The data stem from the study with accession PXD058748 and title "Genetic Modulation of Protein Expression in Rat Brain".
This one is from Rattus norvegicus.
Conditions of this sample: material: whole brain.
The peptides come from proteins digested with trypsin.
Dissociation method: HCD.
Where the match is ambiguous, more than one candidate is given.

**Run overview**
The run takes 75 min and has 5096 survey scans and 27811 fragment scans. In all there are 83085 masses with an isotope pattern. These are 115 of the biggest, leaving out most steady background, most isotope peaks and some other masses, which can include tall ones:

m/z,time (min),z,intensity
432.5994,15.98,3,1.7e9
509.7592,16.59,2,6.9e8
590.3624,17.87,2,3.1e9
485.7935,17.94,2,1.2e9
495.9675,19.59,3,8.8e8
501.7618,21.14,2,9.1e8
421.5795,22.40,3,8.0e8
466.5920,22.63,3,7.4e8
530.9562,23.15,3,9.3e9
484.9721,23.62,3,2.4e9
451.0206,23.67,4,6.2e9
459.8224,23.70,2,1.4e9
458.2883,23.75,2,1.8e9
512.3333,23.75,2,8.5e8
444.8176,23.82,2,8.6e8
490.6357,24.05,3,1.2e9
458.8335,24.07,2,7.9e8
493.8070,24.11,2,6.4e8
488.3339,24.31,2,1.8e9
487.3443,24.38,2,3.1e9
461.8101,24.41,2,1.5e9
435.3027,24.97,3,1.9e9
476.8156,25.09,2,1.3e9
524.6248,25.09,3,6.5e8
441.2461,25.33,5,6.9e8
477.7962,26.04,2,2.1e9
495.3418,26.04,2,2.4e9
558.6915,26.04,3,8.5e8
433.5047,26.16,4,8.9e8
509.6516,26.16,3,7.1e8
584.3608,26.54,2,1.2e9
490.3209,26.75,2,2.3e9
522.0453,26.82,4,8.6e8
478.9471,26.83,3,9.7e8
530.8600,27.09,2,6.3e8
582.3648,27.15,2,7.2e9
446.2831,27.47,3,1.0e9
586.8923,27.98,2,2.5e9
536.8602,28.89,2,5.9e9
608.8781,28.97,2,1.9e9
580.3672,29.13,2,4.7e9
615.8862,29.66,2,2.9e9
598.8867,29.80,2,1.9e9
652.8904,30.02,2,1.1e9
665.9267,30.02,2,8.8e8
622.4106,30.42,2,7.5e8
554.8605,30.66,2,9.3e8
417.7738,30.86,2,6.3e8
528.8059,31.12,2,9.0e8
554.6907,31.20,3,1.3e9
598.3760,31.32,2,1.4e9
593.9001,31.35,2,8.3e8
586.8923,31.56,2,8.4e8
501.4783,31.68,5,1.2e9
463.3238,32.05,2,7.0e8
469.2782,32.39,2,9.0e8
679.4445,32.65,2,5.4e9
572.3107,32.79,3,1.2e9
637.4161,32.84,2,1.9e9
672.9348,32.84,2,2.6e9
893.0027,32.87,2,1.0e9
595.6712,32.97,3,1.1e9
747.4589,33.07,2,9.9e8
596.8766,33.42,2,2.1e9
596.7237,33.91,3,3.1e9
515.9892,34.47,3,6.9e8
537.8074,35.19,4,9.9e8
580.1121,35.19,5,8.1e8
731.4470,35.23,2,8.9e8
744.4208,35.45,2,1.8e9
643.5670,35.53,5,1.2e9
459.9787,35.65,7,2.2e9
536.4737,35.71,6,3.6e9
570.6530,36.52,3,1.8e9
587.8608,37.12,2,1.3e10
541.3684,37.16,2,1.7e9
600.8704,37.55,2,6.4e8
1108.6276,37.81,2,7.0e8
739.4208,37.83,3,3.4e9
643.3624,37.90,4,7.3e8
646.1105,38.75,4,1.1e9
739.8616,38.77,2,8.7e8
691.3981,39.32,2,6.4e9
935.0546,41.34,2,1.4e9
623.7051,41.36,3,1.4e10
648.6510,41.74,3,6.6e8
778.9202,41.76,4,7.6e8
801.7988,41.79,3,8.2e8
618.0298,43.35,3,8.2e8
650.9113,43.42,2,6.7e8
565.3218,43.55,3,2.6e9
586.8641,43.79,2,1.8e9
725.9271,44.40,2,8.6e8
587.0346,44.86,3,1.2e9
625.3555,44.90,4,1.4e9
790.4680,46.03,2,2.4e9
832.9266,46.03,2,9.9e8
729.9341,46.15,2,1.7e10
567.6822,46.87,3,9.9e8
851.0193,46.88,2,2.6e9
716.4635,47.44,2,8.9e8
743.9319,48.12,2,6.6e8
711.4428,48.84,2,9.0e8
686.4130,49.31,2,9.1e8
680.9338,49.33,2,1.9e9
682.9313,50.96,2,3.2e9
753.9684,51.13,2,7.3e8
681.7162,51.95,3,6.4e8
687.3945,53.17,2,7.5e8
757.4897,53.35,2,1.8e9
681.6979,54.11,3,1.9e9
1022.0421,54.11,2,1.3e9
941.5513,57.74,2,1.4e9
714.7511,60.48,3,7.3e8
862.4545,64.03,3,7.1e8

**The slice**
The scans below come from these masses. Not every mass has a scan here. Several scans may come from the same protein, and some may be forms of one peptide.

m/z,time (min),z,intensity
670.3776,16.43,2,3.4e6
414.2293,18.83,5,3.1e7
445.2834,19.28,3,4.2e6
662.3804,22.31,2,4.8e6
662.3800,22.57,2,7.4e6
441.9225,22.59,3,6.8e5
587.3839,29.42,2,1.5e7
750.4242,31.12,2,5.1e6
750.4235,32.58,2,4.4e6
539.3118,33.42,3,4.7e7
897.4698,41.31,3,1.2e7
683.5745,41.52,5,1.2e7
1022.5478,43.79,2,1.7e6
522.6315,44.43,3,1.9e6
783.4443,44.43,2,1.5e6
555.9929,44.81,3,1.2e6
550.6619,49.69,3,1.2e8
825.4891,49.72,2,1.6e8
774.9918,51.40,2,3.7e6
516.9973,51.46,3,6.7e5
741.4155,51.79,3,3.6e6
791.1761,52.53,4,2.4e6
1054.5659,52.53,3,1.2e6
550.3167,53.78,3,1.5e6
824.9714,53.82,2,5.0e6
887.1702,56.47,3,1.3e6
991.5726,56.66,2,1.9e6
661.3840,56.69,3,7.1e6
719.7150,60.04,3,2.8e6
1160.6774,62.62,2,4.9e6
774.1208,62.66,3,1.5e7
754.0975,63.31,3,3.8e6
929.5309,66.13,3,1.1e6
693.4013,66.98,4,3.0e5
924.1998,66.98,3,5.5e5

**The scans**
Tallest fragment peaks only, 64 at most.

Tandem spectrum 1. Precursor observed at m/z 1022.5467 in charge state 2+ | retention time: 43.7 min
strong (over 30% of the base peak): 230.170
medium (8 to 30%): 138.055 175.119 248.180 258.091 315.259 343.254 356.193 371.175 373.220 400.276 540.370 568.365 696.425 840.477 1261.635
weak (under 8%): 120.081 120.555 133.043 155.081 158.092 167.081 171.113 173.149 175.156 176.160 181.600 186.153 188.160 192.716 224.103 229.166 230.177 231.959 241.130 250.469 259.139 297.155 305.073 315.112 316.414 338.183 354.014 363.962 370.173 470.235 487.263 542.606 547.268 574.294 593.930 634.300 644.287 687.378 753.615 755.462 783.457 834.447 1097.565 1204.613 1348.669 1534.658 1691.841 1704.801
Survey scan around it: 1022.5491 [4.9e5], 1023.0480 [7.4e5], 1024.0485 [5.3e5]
What each peak is: intact tag at 230.170 | a1 at 315.259 | b1 at 343.254 | b2 at 400.276 | b5 at 696.425 | y3-NH3 at 356.193 | y11 at 1261.635 | b7 at 840.477 | y1 at 175.119 | a4 at 540.370 | y3 at 373.220 | b4 at 568.365 | internal-PC[+57.0215] at 258.091 | internal-PC[+57.0215]L at 371.175 | immonium F at 120.081 | internal-GPC[+57.0215] at 315.112 | y5 at 574.294 | y12 at 1348.669 | y4-NH3 at 470.235 | y10 at 1204.613 | internal-PAQ at 297.155 | b6 at 783.457 | y7 at 834.447 | y4 at 487.263 | b9 at 1097.565 | a6 at 755.462 | y2-NH3 at 259.139 | y6 at 687.378 | internal-QSGP at 370.173 | internal-GP at 155.081 | y1-NH3 at 158.092 | immonium C(cam) at 133.043
Candidate sequences:
1. [+229.1629]-LGPAQSGPC[+57.0215]LFLSNPTR, very strong, 99%
Source protein: C-Jun-amino-terminal kinase-interacting protein 2 (Mapk8ip2, G3V9M2)

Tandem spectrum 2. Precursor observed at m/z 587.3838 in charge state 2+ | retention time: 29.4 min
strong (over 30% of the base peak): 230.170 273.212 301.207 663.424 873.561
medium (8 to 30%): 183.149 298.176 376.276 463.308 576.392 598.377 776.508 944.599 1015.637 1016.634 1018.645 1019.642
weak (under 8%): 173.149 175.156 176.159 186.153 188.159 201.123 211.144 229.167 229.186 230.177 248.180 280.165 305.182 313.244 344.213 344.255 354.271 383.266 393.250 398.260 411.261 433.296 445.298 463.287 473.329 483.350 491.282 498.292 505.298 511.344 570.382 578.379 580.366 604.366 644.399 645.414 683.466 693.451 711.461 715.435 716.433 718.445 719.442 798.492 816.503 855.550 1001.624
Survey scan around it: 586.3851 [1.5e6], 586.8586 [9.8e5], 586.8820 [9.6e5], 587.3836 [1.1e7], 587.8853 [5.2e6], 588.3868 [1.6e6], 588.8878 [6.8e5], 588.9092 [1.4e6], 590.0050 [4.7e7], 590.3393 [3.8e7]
What each peak is: intact tag at 230.170 | y6 at 873.561 | b1 at 301.207 | a1 at 273.212 | y4 at 663.424 | y2 at 463.308 | y1 at 376.276 | internal-PI-CO at 183.149 | b4 at 598.377 | y3 at 576.392 | internal-PIS at 298.176 | y5 at 776.508 | b3 at 511.344 | b5 at 711.461 | a4 at 570.382 | a3 at 483.350 | b2 at 398.260 | a5 at 683.466 | internal-PI at 211.144 | internal-PIS-H2O at 280.165 | y6-H2O at 855.550 | b6 at 798.492 | y4-H2O at 645.414 | b4-H2O at 580.366 | p-H2O^2+ at 578.379 | y2-H2O at 445.298 | internal-PISL at 411.261 | internal-PISLS at 498.292 | b5-H2O at 693.451 | internal-IS at 201.123
Candidate sequences:
1. [+229.1629]-APISLSK[+229.1629], moderate, 75%
2. [+229.1629]-APLSISK[+229.1629], very weak, 20%
Source protein: Microtubule-associated protein 1A (Map1a, P34926) (or a close relative)

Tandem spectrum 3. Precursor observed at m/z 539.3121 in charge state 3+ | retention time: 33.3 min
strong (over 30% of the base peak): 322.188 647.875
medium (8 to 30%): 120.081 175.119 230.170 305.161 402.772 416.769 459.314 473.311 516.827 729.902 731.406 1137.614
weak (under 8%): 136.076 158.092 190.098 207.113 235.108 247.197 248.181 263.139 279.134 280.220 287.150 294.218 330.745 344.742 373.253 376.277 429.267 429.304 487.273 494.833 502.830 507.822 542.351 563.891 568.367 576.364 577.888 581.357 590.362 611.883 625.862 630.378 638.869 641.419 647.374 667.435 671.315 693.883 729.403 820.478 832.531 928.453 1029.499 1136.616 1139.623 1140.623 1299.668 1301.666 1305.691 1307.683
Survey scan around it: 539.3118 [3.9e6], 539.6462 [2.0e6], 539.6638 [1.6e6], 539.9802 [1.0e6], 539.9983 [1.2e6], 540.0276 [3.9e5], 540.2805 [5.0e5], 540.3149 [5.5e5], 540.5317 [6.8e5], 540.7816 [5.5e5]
What each peak is: y2 at 322.188 | b8^2+ at 647.875 | intact tag at 230.170 | b6^2+ at 516.827 | b4^2+ at 416.769 | y1 at 175.119 | immonium F at 120.081 | y2-NH3 at 305.161 | b5^2+ at 473.311 | b6-H2O^2+ at 507.822 | y1-NH3 at 158.092 | y9 at 1029.499 | b3^2+ at 373.253 | b7^2+ at 590.362 | internal-SF-CO at 207.113 | y8 at 928.453 | y5 at 671.315 | internal-SF at 235.108 | b1^2+ at 294.218 | b4 at 832.531 | b2^2+ at 344.742 | b8-H2O^2+ at 638.869 | b7-H2O^2+ at 581.357
Candidate sequences:
1. [+229.1629]-K[+229.1629]TGSISFDFR, very strong, 99%
Source protein: Neurexin-1 (Nrxn1, Q63372)

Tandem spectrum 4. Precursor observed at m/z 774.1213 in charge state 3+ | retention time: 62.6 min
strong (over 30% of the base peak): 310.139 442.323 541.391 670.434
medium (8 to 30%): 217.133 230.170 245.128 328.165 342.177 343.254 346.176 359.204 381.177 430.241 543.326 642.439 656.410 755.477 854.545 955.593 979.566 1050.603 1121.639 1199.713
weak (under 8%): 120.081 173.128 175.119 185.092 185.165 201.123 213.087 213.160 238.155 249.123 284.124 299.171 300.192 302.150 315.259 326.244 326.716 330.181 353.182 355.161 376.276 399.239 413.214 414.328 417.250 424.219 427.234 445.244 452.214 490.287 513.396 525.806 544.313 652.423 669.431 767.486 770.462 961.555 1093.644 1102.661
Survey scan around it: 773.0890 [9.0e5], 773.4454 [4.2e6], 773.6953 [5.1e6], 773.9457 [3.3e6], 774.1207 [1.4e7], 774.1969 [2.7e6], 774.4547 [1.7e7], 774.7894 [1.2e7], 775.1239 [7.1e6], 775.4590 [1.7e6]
What each peak is: b4 at 670.434 | b3 at 541.391 | b2 at 442.323 | internal-PPD at 310.139 | internal-PFT-H2O at 328.165 | y11 at 1199.713 | y7 at 755.477 | b1 at 343.254 | b9 at 1121.639 | y4 at 430.241 | internal-PF-CO at 217.133 | y6 at 656.410 | y3-NH3 at 342.177 | y5 at 543.326 | y9 at 955.593 | y3 at 359.204 | internal-PPDA at 381.177 | intact tag at 230.170 | internal-PFT at 346.176 | a4 at 642.439 | internal-PF at 245.128 | b7 at 979.566 | y8 at 854.545 | b8 at 1050.603 | y1 at 175.119 | internal-PPDAA at 452.214 | a1 at 315.259 | y10 at 1102.661 | internal-PFTV at 445.244 | internal-PDA at 284.124 | internal-PD at 213.087 | b5 at 767.486 | y4-NH3 at 413.214 | a3 at 513.396 | a2 at 414.328 | immonium F at 120.081 | b4-H2O at 652.423 | internal-PS at 185.092 | internal-PFTVV at 544.313 | internal-TVV at 300.192 | b7-H2O at 961.555 | internal-FT at 249.123 | internal-VL at 213.160 | internal-TV-CO at 173.128 | internal-PDAA at 355.161 | internal-VLL at 326.244 | internal-TV at 201.123 | internal-VL-CO at 185.165 | a9 at 1093.644
Candidate sequences:
1. [+229.1629]-IVVEPPDAAPFTVVLLAPSR, very strong, 99%
Source protein: Ras-specific guanine nucleotide-releasing factor 2 (Rasgrf2, Q99JE4)

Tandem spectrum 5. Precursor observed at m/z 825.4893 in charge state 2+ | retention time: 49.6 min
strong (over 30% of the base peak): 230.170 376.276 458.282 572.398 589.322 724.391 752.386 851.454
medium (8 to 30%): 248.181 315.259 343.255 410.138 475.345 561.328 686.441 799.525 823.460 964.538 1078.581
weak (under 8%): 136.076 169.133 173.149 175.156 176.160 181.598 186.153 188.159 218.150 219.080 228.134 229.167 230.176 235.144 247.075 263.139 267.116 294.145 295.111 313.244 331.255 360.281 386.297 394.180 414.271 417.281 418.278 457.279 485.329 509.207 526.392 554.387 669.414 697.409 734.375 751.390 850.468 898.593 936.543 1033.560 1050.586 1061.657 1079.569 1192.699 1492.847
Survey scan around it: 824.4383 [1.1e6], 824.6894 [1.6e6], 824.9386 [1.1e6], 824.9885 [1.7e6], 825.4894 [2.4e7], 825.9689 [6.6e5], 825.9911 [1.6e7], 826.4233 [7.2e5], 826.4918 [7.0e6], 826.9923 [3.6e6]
What each peak is: b2 at 458.282 | intact tag at 230.170 | b4 at 752.386 | y3 at 572.398 | b3 at 589.322 | b5 at 851.454 | y1 at 376.276 | a4 at 724.391 | b6 at 964.538 | b7 at 1078.581 | b1 at 343.255 | y4 at 686.441 | a1 at 315.259 | a5 at 823.460 | y5 at 799.525 | a3 at 561.328 | y2 at 475.345 | internal-DMY at 410.138 | immonium Y at 136.076 | y4-NH3 at 669.414 | y6 at 898.593 | a6 at 936.543 | a7 at 1050.586 | internal-LN at 228.134 | internal-MY at 295.111 | internal-YV-CO at 235.144 | internal-MY-CO at 267.116 | internal-DMYV at 509.207 | y3-H2O at 554.387 | y7 at 1061.657 | internal-DM-CO at 219.080 | internal-DM at 247.075 | y8 at 1192.699 | internal-MYV at 394.180 | b4-H2O at 734.375 | internal-YV at 263.139
Candidate sequences:
1. [+229.1629]-LDMYVLNPVK[+229.1629], very strong, 99%
Source protein: Microtubule-associated protein 1A (Map1a, P34926)

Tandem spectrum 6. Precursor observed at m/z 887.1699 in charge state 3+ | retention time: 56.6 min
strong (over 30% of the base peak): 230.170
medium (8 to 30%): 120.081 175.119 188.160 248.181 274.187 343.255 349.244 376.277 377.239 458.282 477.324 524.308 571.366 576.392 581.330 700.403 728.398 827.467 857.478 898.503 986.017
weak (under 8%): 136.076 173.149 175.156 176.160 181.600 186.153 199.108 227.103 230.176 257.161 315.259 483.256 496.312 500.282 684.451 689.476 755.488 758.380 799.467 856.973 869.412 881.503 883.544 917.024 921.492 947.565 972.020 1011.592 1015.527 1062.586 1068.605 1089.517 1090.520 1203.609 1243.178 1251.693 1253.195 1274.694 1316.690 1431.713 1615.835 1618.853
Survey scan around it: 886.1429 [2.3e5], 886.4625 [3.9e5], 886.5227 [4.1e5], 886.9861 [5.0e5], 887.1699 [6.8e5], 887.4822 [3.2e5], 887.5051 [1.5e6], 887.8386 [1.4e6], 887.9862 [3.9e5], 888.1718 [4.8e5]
What each peak is: intact tag at 230.170 | b1 at 377.239 | y1 at 376.277 | b4 at 728.398 | y2 at 477.324 | b6 at 898.503 | immonium F at 120.081 | a4 at 700.403 | b3 at 581.330 | a1 at 349.244 | b5 at 827.467 | b13^2+ at 986.017 | b2 at 524.308 | y3 at 576.392 | b11^2+ 13C at 857.478 | b7 at 1011.592 | y4 at 689.476 | b10^2+ at 799.467 | y7 at 1062.586 | b11^2+ at 856.973 | y12^2+ at 917.024 | y6 at 947.565 | y15^2+ at 1068.605 | b12^2+ at 921.492 | y11^2+ at 881.503 | a2 at 496.312
Candidate sequences:
1. [+229.1629]-FFGFVALNK[+229.1629]DDEELVTK[+229.1629], very strong, 99%
Source protein: Calcium homeostasis modulator protein 2 (Calhm2, Q5RJQ8)
Further peaks fit a co-eluting peptide: [+229.1629]-LDLIAQQMMPEVR [z=2] - y1 at 175.119 | y2 at 274.187 | b2 at 458.282 | y4 at 500.282 | b3 at 571.366 | b4 at 684.451 | b5 at 755.488 | b6 at 883.544 | y9 at 1089.517

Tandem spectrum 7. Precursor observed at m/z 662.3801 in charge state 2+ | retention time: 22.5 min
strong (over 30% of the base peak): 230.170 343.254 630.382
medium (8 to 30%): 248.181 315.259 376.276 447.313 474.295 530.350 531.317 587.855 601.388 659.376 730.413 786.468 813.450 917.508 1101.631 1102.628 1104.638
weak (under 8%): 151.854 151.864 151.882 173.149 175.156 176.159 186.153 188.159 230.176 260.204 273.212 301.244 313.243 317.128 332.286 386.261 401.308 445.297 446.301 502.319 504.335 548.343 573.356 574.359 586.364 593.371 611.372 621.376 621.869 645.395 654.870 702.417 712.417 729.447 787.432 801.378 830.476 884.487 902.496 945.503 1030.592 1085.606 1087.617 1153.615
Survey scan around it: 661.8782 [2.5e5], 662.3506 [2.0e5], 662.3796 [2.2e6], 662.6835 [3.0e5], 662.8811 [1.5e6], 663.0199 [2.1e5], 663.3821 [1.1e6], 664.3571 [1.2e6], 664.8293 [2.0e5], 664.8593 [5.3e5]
What each peak is: p-CH4SO^2+ at 630.382 | intact tag at 230.170 | b1 at 343.254 | a1 at 315.259 | b4 at 659.376 | y7-CH4SO at 917.508 | y2 at 447.313 | y1 at 376.276 | y3-CH4SO at 530.350 | b2 at 474.295 | y6-CH4SO at 786.468 | b5 at 730.413 | y4-CH4SO at 601.388 | b6-CH4SO at 813.450 | b3 at 531.317 | a5 at 702.417 | b7-CH4SO at 884.487 | y5-CH4SO at 729.447 | a2 at 446.301 | internal-MGQ at 317.128
Candidate sequences:
1. [+229.1629]-LMGQAM[+15.9949]AK[+229.1629], very strong, 99%
Source protein: Nitric oxide synthase 1 (Nos1, P29476)

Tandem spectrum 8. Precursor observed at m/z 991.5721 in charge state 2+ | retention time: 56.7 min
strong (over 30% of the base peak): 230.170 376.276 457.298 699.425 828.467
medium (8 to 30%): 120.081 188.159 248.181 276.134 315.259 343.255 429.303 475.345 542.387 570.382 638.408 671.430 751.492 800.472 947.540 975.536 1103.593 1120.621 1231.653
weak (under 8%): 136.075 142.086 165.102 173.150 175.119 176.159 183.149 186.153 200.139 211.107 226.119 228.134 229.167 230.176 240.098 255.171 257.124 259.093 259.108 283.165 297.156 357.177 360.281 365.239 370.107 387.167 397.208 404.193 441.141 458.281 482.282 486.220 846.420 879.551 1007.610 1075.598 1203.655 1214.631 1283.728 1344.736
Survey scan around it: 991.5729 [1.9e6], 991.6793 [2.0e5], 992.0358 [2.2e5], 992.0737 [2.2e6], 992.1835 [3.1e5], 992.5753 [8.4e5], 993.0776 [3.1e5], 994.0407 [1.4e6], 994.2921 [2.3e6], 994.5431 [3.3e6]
What each peak is: intact tag at 230.170 | b5 at 828.467 | y1 at 376.276 | b2 at 457.298 | b4 at 699.425 | b1 at 343.255 | y3 at 638.408 | b7 at 1103.593 | y2 at 475.345 | a1 at 315.259 | b3 at 570.382 | b6 at 975.536 | a3 at 542.387 | b8 at 1231.653 | immonium F at 120.081 | y4 at 751.492 | a5 at 800.472 | a4 at 671.430 | a2 at 429.303 | internal-FQ at 276.134 | a6 at 947.540 | a7 at 1075.598 | immonium Y at 136.075 | internal-NL-CO at 200.139 | internal-NL at 228.134 | b9 at 1344.736 | y5 at 879.551 | internal-FQQ at 404.193 | internal-NLE at 357.177 | a8 at 1203.655 | internal-NLEE at 486.220 | b8-NH3 at 1214.631 | internal-QQ at 257.124 | internal-EE at 259.093 | y8 at 1283.728 | y6 at 1007.610
Candidate sequences:
1. [+229.1629]-LNLEEFQQLYVK[+229.1629], very strong, 99%
Source protein: Visinin-like protein 1 (Vsnl1, P62762)

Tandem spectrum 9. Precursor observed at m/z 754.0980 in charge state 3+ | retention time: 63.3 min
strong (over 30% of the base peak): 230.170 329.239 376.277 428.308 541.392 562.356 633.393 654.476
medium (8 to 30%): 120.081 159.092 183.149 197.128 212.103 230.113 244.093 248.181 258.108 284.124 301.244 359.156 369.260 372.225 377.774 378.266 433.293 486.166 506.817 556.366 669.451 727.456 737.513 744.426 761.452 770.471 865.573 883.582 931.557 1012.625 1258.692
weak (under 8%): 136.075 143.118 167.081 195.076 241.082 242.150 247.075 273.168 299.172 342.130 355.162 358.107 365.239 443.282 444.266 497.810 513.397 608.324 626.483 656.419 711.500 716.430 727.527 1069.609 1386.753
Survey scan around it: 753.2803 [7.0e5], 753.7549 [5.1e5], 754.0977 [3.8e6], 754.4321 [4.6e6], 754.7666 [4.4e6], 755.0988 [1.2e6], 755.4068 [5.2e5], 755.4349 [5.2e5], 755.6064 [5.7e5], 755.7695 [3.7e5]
What each peak is: b3 at 541.392 | b4 at 654.476 | y2 at 562.356 | y1 at 376.277 | y3 at 633.393 | intact tag at 230.170 | b2 at 428.308 | b1 at 329.239 | y4 at 761.452 | b7 at 1012.625 | b5-H2O at 737.513 | y4-NH3 at 744.426 | b6 at 883.582 | internal-QE at 258.108 | internal-TQ at 230.113 | a1 at 301.244 | y6 at 931.557 | internal-TQE at 359.156 | internal-DAG at 244.093 | b6-H2O at 865.573 | immonium W at 159.092 | b9 at 1258.692 | internal-TQ-H2O at 212.103 | a3 at 513.397 | b11 at 1386.753 | internal-LQ at 242.150 | y2-NH3^2+ at 273.168 | a4 at 626.483 | internal-GLQ at 299.172 | internal-MD at 247.075
Candidate sequences:
1. [+229.1629]-VVLLTQEMDAGLQAWK[+229.1629], very strong, 99%
Source protein: Large ribosomal subunit protein mL52 (Mrpl52, B2RYV8)

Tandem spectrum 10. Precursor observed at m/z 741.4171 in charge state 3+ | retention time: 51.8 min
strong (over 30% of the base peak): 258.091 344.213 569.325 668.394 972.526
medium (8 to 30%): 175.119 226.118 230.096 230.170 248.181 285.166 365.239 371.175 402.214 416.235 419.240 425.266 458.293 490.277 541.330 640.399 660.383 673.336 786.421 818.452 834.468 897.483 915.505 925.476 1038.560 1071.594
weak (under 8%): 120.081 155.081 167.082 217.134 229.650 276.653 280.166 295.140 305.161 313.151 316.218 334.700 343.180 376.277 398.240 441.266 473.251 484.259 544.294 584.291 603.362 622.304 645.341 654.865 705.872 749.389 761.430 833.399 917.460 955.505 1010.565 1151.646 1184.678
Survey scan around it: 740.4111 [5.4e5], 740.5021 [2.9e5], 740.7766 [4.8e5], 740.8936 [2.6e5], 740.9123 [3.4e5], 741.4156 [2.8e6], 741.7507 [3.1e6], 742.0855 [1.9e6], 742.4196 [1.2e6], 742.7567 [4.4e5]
What each peak is: b4 at 668.394 | b3 at 569.325 | y10 at 972.526 | internal-PC[+57.0215] at 258.091 | b1 at 344.213 | y9 at 915.505 | b6 at 925.476 | intact tag at 230.170 | a4 at 640.399 | y11 at 1071.594 | internal-PC[+57.0215]I at 371.175 | y1 at 175.119 | internal-PC[+57.0215]-CO at 230.096 | y3-NH3 at 402.214 | a3 at 541.330 | y4 at 490.277 | y3 at 419.240 | y6 at 660.383 | y8 at 818.452 | b7 at 1038.560 | internal-PQ at 226.118 | a6 at 897.483 | y7 at 761.430 | y12 at 1184.678 | immonium F at 120.081 | internal-GPGT at 313.151 | a7 at 1010.565 | y10-NH3 at 955.505 | y4-NH3 at 473.251 | b2 at 441.266 | internal-GP at 155.081 | b8 at 1151.646 | internal-PC[+57.0215]IL at 484.259 | y2-NH3 at 305.161 | y5 at 603.362 | a1 at 316.218
Candidate sequences:
1. [+229.1629]-NPQVPC[+57.0215]ILVGPGTGIAPFR, very strong, 99%
Source protein: Nitric oxide synthase 1 (Nos1, P29476)

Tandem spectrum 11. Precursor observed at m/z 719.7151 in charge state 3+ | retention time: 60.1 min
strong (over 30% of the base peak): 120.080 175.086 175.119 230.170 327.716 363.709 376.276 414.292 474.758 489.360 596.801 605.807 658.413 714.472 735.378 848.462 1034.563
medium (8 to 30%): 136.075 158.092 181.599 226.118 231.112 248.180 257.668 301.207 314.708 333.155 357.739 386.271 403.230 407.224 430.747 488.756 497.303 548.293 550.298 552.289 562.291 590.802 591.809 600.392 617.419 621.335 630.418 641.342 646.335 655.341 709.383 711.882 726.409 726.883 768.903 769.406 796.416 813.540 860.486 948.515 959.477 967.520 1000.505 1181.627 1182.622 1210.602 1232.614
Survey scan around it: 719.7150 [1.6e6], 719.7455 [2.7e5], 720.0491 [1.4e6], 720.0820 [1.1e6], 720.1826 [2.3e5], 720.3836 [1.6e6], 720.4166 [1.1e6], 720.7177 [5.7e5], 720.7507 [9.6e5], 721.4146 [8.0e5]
What each peak is: b4^2+ at 363.709 | y1 at 175.119 | b8^2+ at 605.807 | immonium F at 120.080 | y7 at 848.462 | intact tag at 230.170 | y6 at 735.378 | y9 at 1034.563 | b8-H2O^2+ at 596.801 | b7^2+ at 562.291 | immonium Y at 136.075 | b5^2+ at 407.224 | b2-NH3 at 497.303 | y5 at 621.335 | internal-QP at 226.118 | b6^2+ at 488.756 | b4-NH3 at 709.383 | b11^2+ 13C at 769.406 | b4 at 726.409 | b9^2+ at 655.341 | b5-NH3 at 796.416 | b11^2+ at 768.903 | y1-NH3 at 158.092 | y10 13C at 1182.622 | b1 at 386.271 | y3 at 403.230 | b10^2+ at 711.882 | y4 at 550.298 | internal-NAF at 333.155 | b2^2+ at 257.668 | y10 at 1181.627 | b9-H2O^2+ at 646.335 | b6-NH3 at 959.477 | b8 at 1210.602
Candidate sequences:
1. [+229.1629]-RQPDSYFSVLNAFLDR, very strong, 99%
Source protein: Cysteine protease ATG4B (Atg4b, A0A0G2QC33)

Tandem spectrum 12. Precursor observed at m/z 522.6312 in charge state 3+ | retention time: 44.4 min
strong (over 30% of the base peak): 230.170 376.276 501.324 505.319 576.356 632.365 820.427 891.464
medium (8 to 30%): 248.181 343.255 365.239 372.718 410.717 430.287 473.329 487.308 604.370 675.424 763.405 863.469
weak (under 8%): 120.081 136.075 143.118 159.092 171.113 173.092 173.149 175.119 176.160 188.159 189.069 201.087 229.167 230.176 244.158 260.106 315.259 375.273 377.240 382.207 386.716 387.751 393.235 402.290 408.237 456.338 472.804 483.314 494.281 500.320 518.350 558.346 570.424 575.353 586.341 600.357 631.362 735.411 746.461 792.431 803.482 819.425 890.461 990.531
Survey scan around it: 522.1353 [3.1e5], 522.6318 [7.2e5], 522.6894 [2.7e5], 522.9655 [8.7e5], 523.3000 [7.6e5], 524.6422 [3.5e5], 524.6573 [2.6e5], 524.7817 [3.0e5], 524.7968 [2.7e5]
What each peak is: y3 at 576.356 | b4 at 632.365 | b6 at 820.427 | y1 at 376.276 | y2 at 505.319 | b3 at 501.324 | b7 at 891.464 | intact tag at 230.170 | b5 at 763.405 | a7 at 863.469 | y4 at 675.424 | b2 at 430.287 | b1 at 343.255 | a4 at 604.370 | y2-H2O at 487.308 | a3 at 473.329 | internal-AV-CO at 143.118 | y6 at 803.482 | a5 at 735.411 | a1 at 315.259 | y3-H2O at 558.346 | internal-AE-CO at 173.092 | b3-H2O at 483.314 | internal-AV at 171.113 | internal-MG at 189.069 | y2-H2O^2+ at 244.158 | internal-AE at 201.087 | y5 at 746.461 | b8 at 990.531 | internal-MGA at 260.106 | a6 at 792.431 | a2 at 402.290
Candidate sequences:
1. [+229.1629]-LSAMMGAVAEK[+229.1629], very strong, 99%
Source protein: mRNA m(6)A methyltransferase (Mettl3, Q4V8G6)

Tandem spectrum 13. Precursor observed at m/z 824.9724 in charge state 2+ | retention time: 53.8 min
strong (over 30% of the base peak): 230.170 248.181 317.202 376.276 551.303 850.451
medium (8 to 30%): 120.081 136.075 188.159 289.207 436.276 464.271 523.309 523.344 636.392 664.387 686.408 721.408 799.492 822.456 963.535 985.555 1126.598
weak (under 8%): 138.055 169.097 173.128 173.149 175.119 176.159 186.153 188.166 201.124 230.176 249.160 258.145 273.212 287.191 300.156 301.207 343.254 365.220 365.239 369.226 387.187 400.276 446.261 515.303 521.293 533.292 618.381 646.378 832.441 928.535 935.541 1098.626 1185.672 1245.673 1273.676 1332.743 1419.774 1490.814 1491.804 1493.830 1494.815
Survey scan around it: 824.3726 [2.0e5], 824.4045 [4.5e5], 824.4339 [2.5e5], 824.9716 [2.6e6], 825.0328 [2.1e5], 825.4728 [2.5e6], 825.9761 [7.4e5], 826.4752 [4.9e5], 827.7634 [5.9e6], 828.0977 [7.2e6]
What each peak is: intact tag at 230.170 | b6 at 850.451 | y1 at 376.276 | b3 at 551.303 | b1 at 317.202 | y3 at 686.408 | y2 at 523.344 | b5 at 721.408 | b2 at 464.271 | b7 at 963.535 | a6 at 822.456 | a1 at 289.207 | b4 at 664.387 | a2 at 436.276 | a3 at 523.309 | a4 at 636.392 | y4 at 799.492 | immonium F at 120.081 | y6 at 985.555 | immonium Y at 136.075 | b8 at 1126.598 | b3-H2O at 533.292 | a7 at 935.541 | internal-LGE at 300.156 | y8 at 1185.672 | y5 at 928.535 | internal-SLGE at 387.187 | b6-H2O at 832.441 | b4-H2O at 646.378 | b2-H2O at 446.261 | internal-SL-CO at 173.128 | internal-SLG at 258.145 | internal-SL at 201.124 | b9 at 1273.676 | y9 at 1332.743 | a9 at 1245.673
Candidate sequences:
1. [+229.1629]-SFSLGEIYFK[+229.1629], very strong, 99%
Source protein: Cation-independent mannose-6-phosphate receptor (Igf2r, G3V824)

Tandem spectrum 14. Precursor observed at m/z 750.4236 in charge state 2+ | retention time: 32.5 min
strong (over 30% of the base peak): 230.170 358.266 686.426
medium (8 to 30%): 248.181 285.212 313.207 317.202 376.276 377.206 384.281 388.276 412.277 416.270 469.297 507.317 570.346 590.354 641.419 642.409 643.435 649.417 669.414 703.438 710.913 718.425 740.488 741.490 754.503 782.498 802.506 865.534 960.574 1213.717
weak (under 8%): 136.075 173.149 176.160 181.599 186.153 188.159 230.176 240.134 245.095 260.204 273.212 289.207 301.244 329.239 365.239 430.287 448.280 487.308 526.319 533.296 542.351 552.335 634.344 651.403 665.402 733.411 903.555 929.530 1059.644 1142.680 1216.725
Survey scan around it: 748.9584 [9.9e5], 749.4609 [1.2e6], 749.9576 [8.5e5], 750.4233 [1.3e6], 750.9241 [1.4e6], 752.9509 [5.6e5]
What each peak is: intact tag at 230.170 | y1-H2O at 358.266 | y1 at 376.276 | y3-CH4SO at 590.354 | b5-CH4SO at 669.414 | b4-CH4SO at 570.346 | b6-CH4SO at 782.498 | y4-CH4SO at 703.438 | y2 at 507.317 | p-CH4SO^2+ at 718.425 | b2-CH4SO at 412.277 | b1 at 377.206 | y7-CH4SO at 960.574 | y5-CH4SO at 802.506 | b3-CH4SO at 469.297 | y8-CH4SO at 1059.644 | b5 at 733.411 | b4 at 634.344 | y6-CH4SO at 903.555 | a2 at 448.280 | b3 at 533.296 | b7-CH4SO at 929.530
Candidate sequences:
1. [+229.1629]-M[+15.9949]VGTVIM[+15.9949]MK[+229.1629], strong, 90%
Source protein: Visinin-like protein 1 (Vsnl1, P62762)

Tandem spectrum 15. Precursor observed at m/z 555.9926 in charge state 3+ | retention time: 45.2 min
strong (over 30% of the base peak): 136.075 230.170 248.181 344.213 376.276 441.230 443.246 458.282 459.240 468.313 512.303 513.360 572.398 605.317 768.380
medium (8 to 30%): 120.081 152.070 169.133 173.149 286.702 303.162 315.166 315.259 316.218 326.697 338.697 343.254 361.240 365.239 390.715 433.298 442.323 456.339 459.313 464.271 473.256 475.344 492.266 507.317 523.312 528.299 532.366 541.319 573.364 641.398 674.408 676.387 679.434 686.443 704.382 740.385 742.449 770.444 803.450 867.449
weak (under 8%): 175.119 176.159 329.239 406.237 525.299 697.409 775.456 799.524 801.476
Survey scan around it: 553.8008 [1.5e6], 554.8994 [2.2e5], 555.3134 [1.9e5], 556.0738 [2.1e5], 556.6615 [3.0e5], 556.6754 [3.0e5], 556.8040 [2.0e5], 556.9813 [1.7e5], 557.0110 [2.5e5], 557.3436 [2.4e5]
Relative to scan 5, the neutral mass is about 15.99 Da heavier. The peaks in common include that scan's b1, b2, y1, y2, y3, y4 and y5. Shifted by that mass: that scan's b3 to 605.317, b4 to 768.380, b5 to 867.449.
What each peak is: intact tag at 230.170 | y1 at 376.276 | y3 at 572.398 | b3 at 605.317 | b4 at 768.380 | immonium Y at 136.075 | b2 at 458.282 | y2 at 475.344 | b1 at 343.254 | b5 at 867.449 | y4 at 686.443 | a4 at 740.385 | b4-CH4SO at 704.382 | b3-CH4SO at 541.319 | y3^2+ at 286.702 | b5-CH4SO at 803.450 | a1 at 315.259 | y5 at 799.524
Candidate sequences:
1. [+229.1629]-LDM[+15.9949]YVLNPVK[+229.1629], very strong, 99%
Source protein: Microtubule-associated protein 1A (Map1a, P34926)

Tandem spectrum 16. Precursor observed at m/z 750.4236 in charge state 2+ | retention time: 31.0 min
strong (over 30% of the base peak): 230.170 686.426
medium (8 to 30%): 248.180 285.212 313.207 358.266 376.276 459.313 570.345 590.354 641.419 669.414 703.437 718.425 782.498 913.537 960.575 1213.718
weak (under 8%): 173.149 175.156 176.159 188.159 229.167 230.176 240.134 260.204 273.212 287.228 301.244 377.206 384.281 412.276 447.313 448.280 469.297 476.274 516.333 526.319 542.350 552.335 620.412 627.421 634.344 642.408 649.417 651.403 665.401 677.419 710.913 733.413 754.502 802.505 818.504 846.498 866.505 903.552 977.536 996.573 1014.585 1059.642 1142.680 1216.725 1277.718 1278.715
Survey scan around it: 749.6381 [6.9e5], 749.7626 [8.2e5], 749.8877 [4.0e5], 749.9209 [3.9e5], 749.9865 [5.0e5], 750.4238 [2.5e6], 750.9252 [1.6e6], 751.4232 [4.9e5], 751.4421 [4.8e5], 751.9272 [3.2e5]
The same precursor as scan 14, but 2 min earlier. A modification may sit on another residue here, which would move the fragments between the two sites. The peaks in common include that scan's b1, b4, b5 and y1.
What each peak is: intact tag at 230.170 | y1-H2O at 358.266 | b5-CH4SO at 669.414 | y3-CH4SO at 590.354 | y1 at 376.276 | p-CH4SO^2+ at 718.425 | b6-CH4SO at 782.498 | y2-CH4SO at 459.313 | b4-CH4SO at 570.345 | y4-CH4SO at 703.437 | b7-CH4SO at 913.537 | y7-CH4SO at 960.575 | y5-CH4SO at 802.505 | y8-CH4SO at 1059.642 | b3-CH4SO at 469.297 | b2-CH4SO at 412.276 | b1 at 377.206 | b5 at 733.413 | a2 at 448.280 | b4 at 634.344 | y5 at 866.505 | y6-CH4SO at 903.552 | b6 at 846.498 | b2 at 476.274 | a6 at 818.504 | b7 at 977.536
Candidate sequences:
1. [+229.1629]-M[+15.9949]VGTVIMM[+15.9949]K[+229.1629], moderate, 80%
2. [+229.1629]-M[+15.9949]VGTVIM[+15.9949]MK[+229.1629], very weak, 10%
Source protein: Visinin-like protein 1 (Vsnl1, P62762)

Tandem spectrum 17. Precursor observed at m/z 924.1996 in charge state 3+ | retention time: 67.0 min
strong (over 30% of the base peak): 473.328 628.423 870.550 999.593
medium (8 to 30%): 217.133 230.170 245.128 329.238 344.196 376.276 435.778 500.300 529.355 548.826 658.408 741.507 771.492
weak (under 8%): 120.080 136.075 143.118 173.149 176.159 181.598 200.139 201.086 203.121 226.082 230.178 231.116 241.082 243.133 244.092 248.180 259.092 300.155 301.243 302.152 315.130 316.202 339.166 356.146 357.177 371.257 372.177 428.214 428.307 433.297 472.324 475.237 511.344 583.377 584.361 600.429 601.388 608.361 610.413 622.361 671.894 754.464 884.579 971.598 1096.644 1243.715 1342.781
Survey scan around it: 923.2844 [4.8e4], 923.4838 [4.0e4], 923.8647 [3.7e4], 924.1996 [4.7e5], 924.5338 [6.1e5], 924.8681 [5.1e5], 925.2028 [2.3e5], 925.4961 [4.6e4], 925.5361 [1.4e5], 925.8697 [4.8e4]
What each peak is: y2 at 473.328 | b7 at 999.593 | b4 at 628.423 | b6 at 870.550 | b5 at 741.507 | intact tag at 230.170 | internal-PF-CO at 217.133 | y4 at 658.408 | y5 at 771.492 | b3 at 529.355 | internal-PF at 245.128 | y1 at 376.276 | internal-PFV at 344.196 | b1 at 329.238 | b2 at 428.307 | b9 at 1243.715 | internal-EE at 259.092 | y3-NH3 at 584.361 | b4-H2O at 610.413 | internal-VM-CO at 203.121 | internal-VM at 231.116 | immonium F at 120.080 | a7 at 971.598 | b10 at 1342.781 | a1 at 301.243 | b3-H2O at 511.344 | y3 at 601.388 | y6 at 884.579 | b8 at 1096.644 | internal-LE at 243.133 | internal-VAE at 300.155 | internal-PFVM at 475.237 | internal-AENI at 428.214 | internal-EN at 244.092 | internal-AE at 201.086 | internal-EE-H2O at 241.082 | internal-AEN at 315.130 | internal-ENI at 357.177 | internal-MVA at 302.152 | internal-EN-H2O at 226.082 | a4 at 600.429 | y3-H2O at 583.377 | internal-ENI-H2O at 339.166 | y5-NH3 at 754.464 | internal-LEE at 372.177 | internal-EEP at 356.146
Candidate sequences:
1. [+229.1629]-VVTVLEEPFVMVAENILGQPK[+229.1629], very strong, 99%
Source protein: Glutamate receptor ionotropic, delta-1 (Grid1, Q62640)

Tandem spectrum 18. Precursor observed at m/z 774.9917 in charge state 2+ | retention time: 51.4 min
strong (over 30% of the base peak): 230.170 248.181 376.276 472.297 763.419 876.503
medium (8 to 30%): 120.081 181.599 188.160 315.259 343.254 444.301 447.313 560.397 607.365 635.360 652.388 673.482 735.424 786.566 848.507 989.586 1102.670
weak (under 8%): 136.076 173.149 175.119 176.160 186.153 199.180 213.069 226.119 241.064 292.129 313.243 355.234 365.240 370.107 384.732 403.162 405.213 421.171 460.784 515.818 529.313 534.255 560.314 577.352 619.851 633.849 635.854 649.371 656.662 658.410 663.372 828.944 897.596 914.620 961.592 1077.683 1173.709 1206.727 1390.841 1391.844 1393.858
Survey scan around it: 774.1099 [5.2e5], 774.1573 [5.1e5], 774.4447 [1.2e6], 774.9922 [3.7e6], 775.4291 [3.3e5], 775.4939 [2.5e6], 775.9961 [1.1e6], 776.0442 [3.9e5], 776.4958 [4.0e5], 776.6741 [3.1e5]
What each peak is: intact tag at 230.170 | b4 at 763.419 | b2 at 472.297 | b5 at 876.503 | y1 at 376.276 | y2 at 447.313 | b1 at 343.254 | b6 at 989.586 | b3 at 635.360 | a1 at 315.259 | y3 at 560.397 | a4 at 735.424 | y4 at 673.482 | a3 at 607.365 | y5 at 786.566 | a2 at 444.301 | b7 at 1102.670 | a5 at 848.507 | internal-YQ at 292.129 | immonium Y at 136.076 | internal-EYQ at 421.171 | internal-EYQ-H2O at 403.162 | internal-YQL at 405.213 | b8 at 1173.709 | y6 at 914.620 | y8 at 1206.727 | y7 at 1077.683 | internal-EYQL at 534.255 | a6 at 961.592 | y6-NH3 at 897.596 | internal-QLL at 355.234
Candidate sequences:
1. [+229.1629]-LEYQLLLAK[+229.1629], very strong, 99%
Source protein: Bardet-Biedl syndrome 7 protein homolog (Bbs7, Q66H90)

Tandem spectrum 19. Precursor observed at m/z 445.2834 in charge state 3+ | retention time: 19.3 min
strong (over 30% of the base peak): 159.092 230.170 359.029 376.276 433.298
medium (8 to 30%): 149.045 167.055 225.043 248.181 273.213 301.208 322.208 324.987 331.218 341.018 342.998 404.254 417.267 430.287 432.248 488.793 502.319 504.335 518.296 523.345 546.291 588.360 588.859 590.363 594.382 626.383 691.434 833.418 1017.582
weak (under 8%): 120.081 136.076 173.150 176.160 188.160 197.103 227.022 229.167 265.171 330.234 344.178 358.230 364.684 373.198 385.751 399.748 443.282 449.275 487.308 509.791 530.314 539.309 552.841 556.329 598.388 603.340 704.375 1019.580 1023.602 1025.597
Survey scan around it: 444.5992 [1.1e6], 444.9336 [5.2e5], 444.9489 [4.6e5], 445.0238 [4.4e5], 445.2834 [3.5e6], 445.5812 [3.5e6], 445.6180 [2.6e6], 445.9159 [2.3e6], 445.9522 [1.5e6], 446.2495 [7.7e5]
What each peak is: intact tag at 230.170 | y1 at 376.276 | y4 at 691.434 | y2 at 523.345 | b4-NH3 at 626.383 | y3 at 594.382 | b2 at 430.287 | b1 at 331.218 | b4^2+ at 322.208 | y7^2+ at 502.319 | b3 at 487.308 | immonium F at 120.081
Candidate sequences:
1. [+229.1629]-TVGRPAFK[+229.1629], very strong, 99%
Source protein: Cation-independent mannose-6-phosphate receptor (Igf2r, G3V824)

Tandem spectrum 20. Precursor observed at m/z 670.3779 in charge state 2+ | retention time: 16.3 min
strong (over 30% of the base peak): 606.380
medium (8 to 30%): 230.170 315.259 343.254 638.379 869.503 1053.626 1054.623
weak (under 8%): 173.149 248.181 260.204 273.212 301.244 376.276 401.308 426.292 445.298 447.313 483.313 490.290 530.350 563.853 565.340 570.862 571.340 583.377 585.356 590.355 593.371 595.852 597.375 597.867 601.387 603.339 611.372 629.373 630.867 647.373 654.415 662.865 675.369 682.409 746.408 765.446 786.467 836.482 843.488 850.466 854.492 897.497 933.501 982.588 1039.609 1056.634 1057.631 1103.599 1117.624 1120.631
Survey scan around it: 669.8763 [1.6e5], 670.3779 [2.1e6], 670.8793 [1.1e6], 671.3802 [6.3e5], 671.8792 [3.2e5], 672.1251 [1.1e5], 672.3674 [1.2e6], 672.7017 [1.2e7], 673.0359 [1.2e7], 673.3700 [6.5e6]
Compared with scan 7, the neutral mass is about 16.00 Da heavier. Shared peaks include scan 7's b1, y1 and y2. Shifted by that mass: scan 7's b2 to 490.290, b4 to 675.369, b5 to 746.408.
What each peak is: p-CH4SO^2+ at 638.379 | intact tag at 230.170 | a1 at 315.259 | b1 at 343.254 | y4-CH4SO at 601.387 | y6-CH4SO at 786.467 | y1 at 376.276 | y2 at 447.313 | y3-CH4SO at 530.350 | b4-CH4SO at 611.372 | b5-CH4SO at 682.409 | y7-CH4SO at 933.501 | b2-CH4SO at 426.292 | y4-H2O at 647.373 | b2 at 490.290 | b3-CH4SO at 483.313 | y6 at 850.466 | b4 at 675.369 | b5 at 746.408
Candidate sequences:
1. [+229.1629]-LM[+15.9949]GQAM[+15.9949]AK[+229.1629], strong, 90%
Source protein: Nitric oxide synthase 1 (Nos1, P29476)

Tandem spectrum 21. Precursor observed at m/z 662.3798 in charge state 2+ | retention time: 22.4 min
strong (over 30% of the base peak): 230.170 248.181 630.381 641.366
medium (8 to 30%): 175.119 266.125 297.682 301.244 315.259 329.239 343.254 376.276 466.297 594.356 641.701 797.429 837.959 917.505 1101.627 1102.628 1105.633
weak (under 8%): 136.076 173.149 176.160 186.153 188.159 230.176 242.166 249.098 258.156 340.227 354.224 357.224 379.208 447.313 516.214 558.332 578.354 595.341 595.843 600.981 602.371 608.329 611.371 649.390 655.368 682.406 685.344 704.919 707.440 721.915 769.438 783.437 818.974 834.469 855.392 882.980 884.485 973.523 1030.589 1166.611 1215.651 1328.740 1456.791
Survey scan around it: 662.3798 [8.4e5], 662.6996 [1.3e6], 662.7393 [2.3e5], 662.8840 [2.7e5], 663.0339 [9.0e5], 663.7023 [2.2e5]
The same precursor as scan 7 and at about the same time. A modification may sit on another residue here, which would move the fragments between the two sites. Shared peaks include scan 7's b1, y1 and y2.
What each peak is: intact tag at 230.170 | p-CH4SO^2+ at 630.381 | y1 at 376.276 | a1 at 315.259 | b1 at 343.254 | y7-CH4SO at 917.505 | b7-CH4SO at 884.485 | y3 at 578.354 | y4 at 649.390 | y2 at 447.313 | b4-CH4SO at 611.371 | y6 at 834.469 | b5-CH4SO at 682.406
Candidate sequences:
1. [+229.1629]-LM[+15.9949]GQAMAK[+229.1629], strong, 90%
Source protein: Nitric oxide synthase 1 (Nos1, P29476)

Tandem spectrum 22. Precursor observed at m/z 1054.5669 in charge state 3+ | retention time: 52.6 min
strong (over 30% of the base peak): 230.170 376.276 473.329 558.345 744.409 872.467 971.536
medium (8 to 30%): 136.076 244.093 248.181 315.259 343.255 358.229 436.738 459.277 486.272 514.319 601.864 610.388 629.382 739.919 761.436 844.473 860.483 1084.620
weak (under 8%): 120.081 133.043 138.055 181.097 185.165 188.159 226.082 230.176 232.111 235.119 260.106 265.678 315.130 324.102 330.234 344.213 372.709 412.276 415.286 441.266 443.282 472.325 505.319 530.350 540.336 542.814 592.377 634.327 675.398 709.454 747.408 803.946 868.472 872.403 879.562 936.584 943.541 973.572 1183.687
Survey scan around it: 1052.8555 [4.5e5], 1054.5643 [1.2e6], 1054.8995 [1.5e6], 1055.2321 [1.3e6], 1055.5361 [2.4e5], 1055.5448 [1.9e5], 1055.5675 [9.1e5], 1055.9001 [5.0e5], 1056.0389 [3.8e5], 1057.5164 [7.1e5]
What each peak is: y2 at 473.329 | b6 at 872.467 | intact tag at 230.170 | b5 at 744.409 | b7 at 971.536 | y1 at 376.276 | b3 at 558.345 | b4 at 629.382 | b8 at 1084.620 | b2 at 459.277 | immonium Y at 136.076 | y3 at 610.388 | b1 at 358.229 | a6 at 844.473 | internal-DQ at 244.093 | internal-C[+57.0215]V-CO at 232.111 | b9 at 1183.687 | immonium F at 120.081 | internal-ADQ at 315.130 | a3 at 530.350 | a7 at 943.541 | y3-H2O at 592.377 | y4 at 709.454 | b3-H2O at 540.336 | immonium C(cam) at 133.043 | a1 at 330.234 | internal-YC[+57.0215] at 324.102 | internal-C[+57.0215]V at 260.106 | y7 at 936.584 | b2-H2O at 441.266 | internal-HP at 235.119 | y6 at 879.562
Candidate sequences:
1. [+229.1629]-QTVADQVLVGSYC[+57.0215]VFSNQGGLVHPK[+229.1629], very strong, 99%
Source protein: Eukaryotic translation initiation factor 6 (Eif6, Q3KRD8)

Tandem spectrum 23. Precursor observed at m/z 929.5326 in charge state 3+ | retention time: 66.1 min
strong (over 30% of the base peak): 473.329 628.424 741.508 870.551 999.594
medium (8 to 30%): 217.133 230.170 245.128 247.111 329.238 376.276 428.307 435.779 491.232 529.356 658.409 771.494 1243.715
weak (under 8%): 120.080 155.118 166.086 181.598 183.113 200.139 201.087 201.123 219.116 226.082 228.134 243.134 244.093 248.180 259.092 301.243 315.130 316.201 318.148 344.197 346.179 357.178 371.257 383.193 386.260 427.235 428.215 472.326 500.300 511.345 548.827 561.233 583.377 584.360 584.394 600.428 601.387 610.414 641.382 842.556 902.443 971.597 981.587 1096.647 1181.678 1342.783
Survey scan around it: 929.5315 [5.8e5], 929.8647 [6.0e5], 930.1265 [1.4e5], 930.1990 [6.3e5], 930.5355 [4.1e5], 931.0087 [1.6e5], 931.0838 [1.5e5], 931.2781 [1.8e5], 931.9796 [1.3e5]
Against scan 17, this peptide measures about 16.00 Da heavier. Recurring here: scan 17's b8, b9, b10, y1, y2, y3, y4 and y5.
What each peak is: y2 at 473.329 | b7 at 999.594 | b6 at 870.551 | b4 at 628.424 | b5 at 741.508 | intact tag at 230.170 | y4 at 658.409 | b3 at 529.356 | y5 at 771.494 | internal-PF-CO at 217.133 | y1 at 376.276 | b2 at 428.307 | internal-PF at 245.128 | internal-PFVM[+15.9949] at 491.232 | b1 at 329.238 | b9 at 1243.715 | internal-VM[+15.9949] at 247.111 | internal-VM[+15.9949]-CO at 219.116 | b4-H2O at 610.414 | internal-PFV at 344.197 | a7 at 971.597 | internal-EE at 259.092 | y3-NH3 at 584.360 | a1 at 301.243 | internal-EN at 244.093 | internal-M[+15.9949]VA at 318.148 | immonium F at 120.080 | internal-LE at 243.134 | internal-NI-CO at 200.139 | b10 at 1342.783 | a4 at 600.428 | internal-AEN at 315.130 | y3 at 601.387 | y3-H2O at 583.377 | b8 at 1096.647 | internal-VM[+15.9949]V at 346.179 | internal-AE at 201.087 | y4-NH3 at 641.382 | internal-NI at 228.134 | internal-ENI at 357.178 | b3-H2O at 511.345 | b7-H2O at 981.587 | internal-AENI at 428.215 | internal-EN-H2O at 226.082 | internal-VT at 201.123 | y9-NH3 at 1181.678 | a6 at 842.556 | internal-VT-H2O at 183.113
Candidate sequences:
1. [+229.1629]-VVTVLEEPFVM[+15.9949]VAENILGQPK[+229.1629], very strong, 99%
Source protein: Glutamate receptor ionotropic, delta-1 (Grid1, Q62640)

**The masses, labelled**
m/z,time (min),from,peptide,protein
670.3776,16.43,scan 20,[+229.1629]-LM[+15.9949]GQAM[+15.9949]AK[+229.1629],Nos1
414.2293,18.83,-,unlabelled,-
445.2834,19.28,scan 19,[+229.1629]-TVGRPAFK[+229.1629],Igf2r
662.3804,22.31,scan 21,[+229.1629]-LM[+15.9949]GQAMAK[+229.1629],Nos1
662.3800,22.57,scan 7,[+229.1629]-LMGQAM[+15.9949]AK[+229.1629],Nos1
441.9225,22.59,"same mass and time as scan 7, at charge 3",[+229.1629]-LMGQAM[+15.9949]AK[+229.1629],Nos1
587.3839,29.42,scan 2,[+229.1629]-APISLSK[+229.1629] (I or L uncertain),Map1a (or a close relative)
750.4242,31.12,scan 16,[+229.1629]-M[+15.9949]VGTVIMM[+15.9949]K[+229.1629] (site uncertain),Vsnl1
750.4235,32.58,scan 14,[+229.1629]-M[+15.9949]VGTVIM[+15.9949]MK[+229.1629],Vsnl1
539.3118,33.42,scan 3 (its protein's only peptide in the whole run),[+229.1629]-K[+229.1629]TGSISFDFR,Nrxn1 (rests on one peptide)
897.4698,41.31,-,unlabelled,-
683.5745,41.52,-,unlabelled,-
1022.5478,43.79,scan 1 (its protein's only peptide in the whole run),[+229.1629]-LGPAQSGPC[+57.0215]LFLSNPTR,Mapk8ip2 (rests on one peptide)
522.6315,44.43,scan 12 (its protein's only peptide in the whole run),[+229.1629]-LSAMMGAVAEK[+229.1629],Mettl3 (rests on one peptide)
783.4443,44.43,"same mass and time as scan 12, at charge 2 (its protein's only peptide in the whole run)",[+229.1629]-LSAMMGAVAEK[+229.1629],Mettl3 (rests on one peptide)
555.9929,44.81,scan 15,[+229.1629]-LDM[+15.9949]YVLNPVK[+229.1629],Map1a
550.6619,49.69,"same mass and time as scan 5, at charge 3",[+229.1629]-LDMYVLNPVK[+229.1629],Map1a
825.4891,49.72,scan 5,[+229.1629]-LDMYVLNPVK[+229.1629],Map1a
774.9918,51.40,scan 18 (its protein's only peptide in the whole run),[+229.1629]-LEYQLLLAK[+229.1629],Bbs7 (rests on one peptide)
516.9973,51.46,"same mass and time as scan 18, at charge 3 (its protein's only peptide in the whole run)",[+229.1629]-LEYQLLLAK[+229.1629],Bbs7 (rests on one peptide)
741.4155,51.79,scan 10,[+229.1629]-NPQVPC[+57.0215]ILVGPGTGIAPFR,Nos1
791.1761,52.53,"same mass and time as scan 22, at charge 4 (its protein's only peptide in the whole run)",[+229.1629]-QTVADQVLVGSYC[+57.0215]VFSNQGGLVHPK[+229.1629],Eif6 (rests on one peptide)
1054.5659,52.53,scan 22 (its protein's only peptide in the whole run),[+229.1629]-QTVADQVLVGSYC[+57.0215]VFSNQGGLVHPK[+229.1629],Eif6 (rests on one peptide)
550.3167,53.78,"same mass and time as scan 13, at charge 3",[+229.1629]-SFSLGEIYFK[+229.1629],Igf2r
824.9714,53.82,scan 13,[+229.1629]-SFSLGEIYFK[+229.1629],Igf2r
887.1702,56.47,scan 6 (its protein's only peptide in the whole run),[+229.1629]-FFGFVALNK[+229.1629]DDEELVTK[+229.1629],Calhm2 (rests on one peptide)
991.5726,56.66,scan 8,[+229.1629]-LNLEEFQQLYVK[+229.1629],Vsnl1
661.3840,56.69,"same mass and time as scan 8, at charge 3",[+229.1629]-LNLEEFQQLYVK[+229.1629],Vsnl1
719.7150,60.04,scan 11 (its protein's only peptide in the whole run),[+229.1629]-RQPDSYFSVLNAFLDR,Atg4b (rests on one peptide)
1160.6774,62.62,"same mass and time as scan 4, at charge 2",[+229.1629]-IVVEPPDAAPFTVVLLAPSR,Rasgrf2
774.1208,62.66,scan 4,[+229.1629]-IVVEPPDAAPFTVVLLAPSR,Rasgrf2
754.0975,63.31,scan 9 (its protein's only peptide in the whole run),[+229.1629]-VVLLTQEMDAGLQAWK[+229.1629],Mrpl52 (rests on one peptide)
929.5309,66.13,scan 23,[+229.1629]-VVTVLEEPFVM[+15.9949]VAENILGQPK[+229.1629],Grid1
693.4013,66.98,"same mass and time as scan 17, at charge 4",[+229.1629]-VVTVLEEPFVMVAENILGQPK[+229.1629],Grid1
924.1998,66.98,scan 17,[+229.1629]-VVTVLEEPFVMVAENILGQPK[+229.1629],Grid1

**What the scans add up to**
- Scans 2, 5 and 15: 2 peptides of Microtubule-associated protein 1A (Map1a, P34926). These scans cover residues 198-207 and 2034-2040 of its 2774 residues. 1 of the peptides could also come from a close relative.
- Scans 7, 10, 20 and 21: 2 peptides of Nitric oxide synthase 1 (Nos1, P29476). These scans cover residues 744-751 and 1239-1257 of its 1429 residues.
- Scans 8, 14 and 16: 2 peptides of Visinin-like protein 1 (Vsnl1, P62762). These scans cover residues 43-54 and 131-139 of its 191 residues.
- Scans 13 and 19: 2 peptides of Cation-independent mannose-6-phosphate receptor (Igf2r, G3V824). These scans cover residues 2090-2097 and 2138-2147 of its 2481 residues.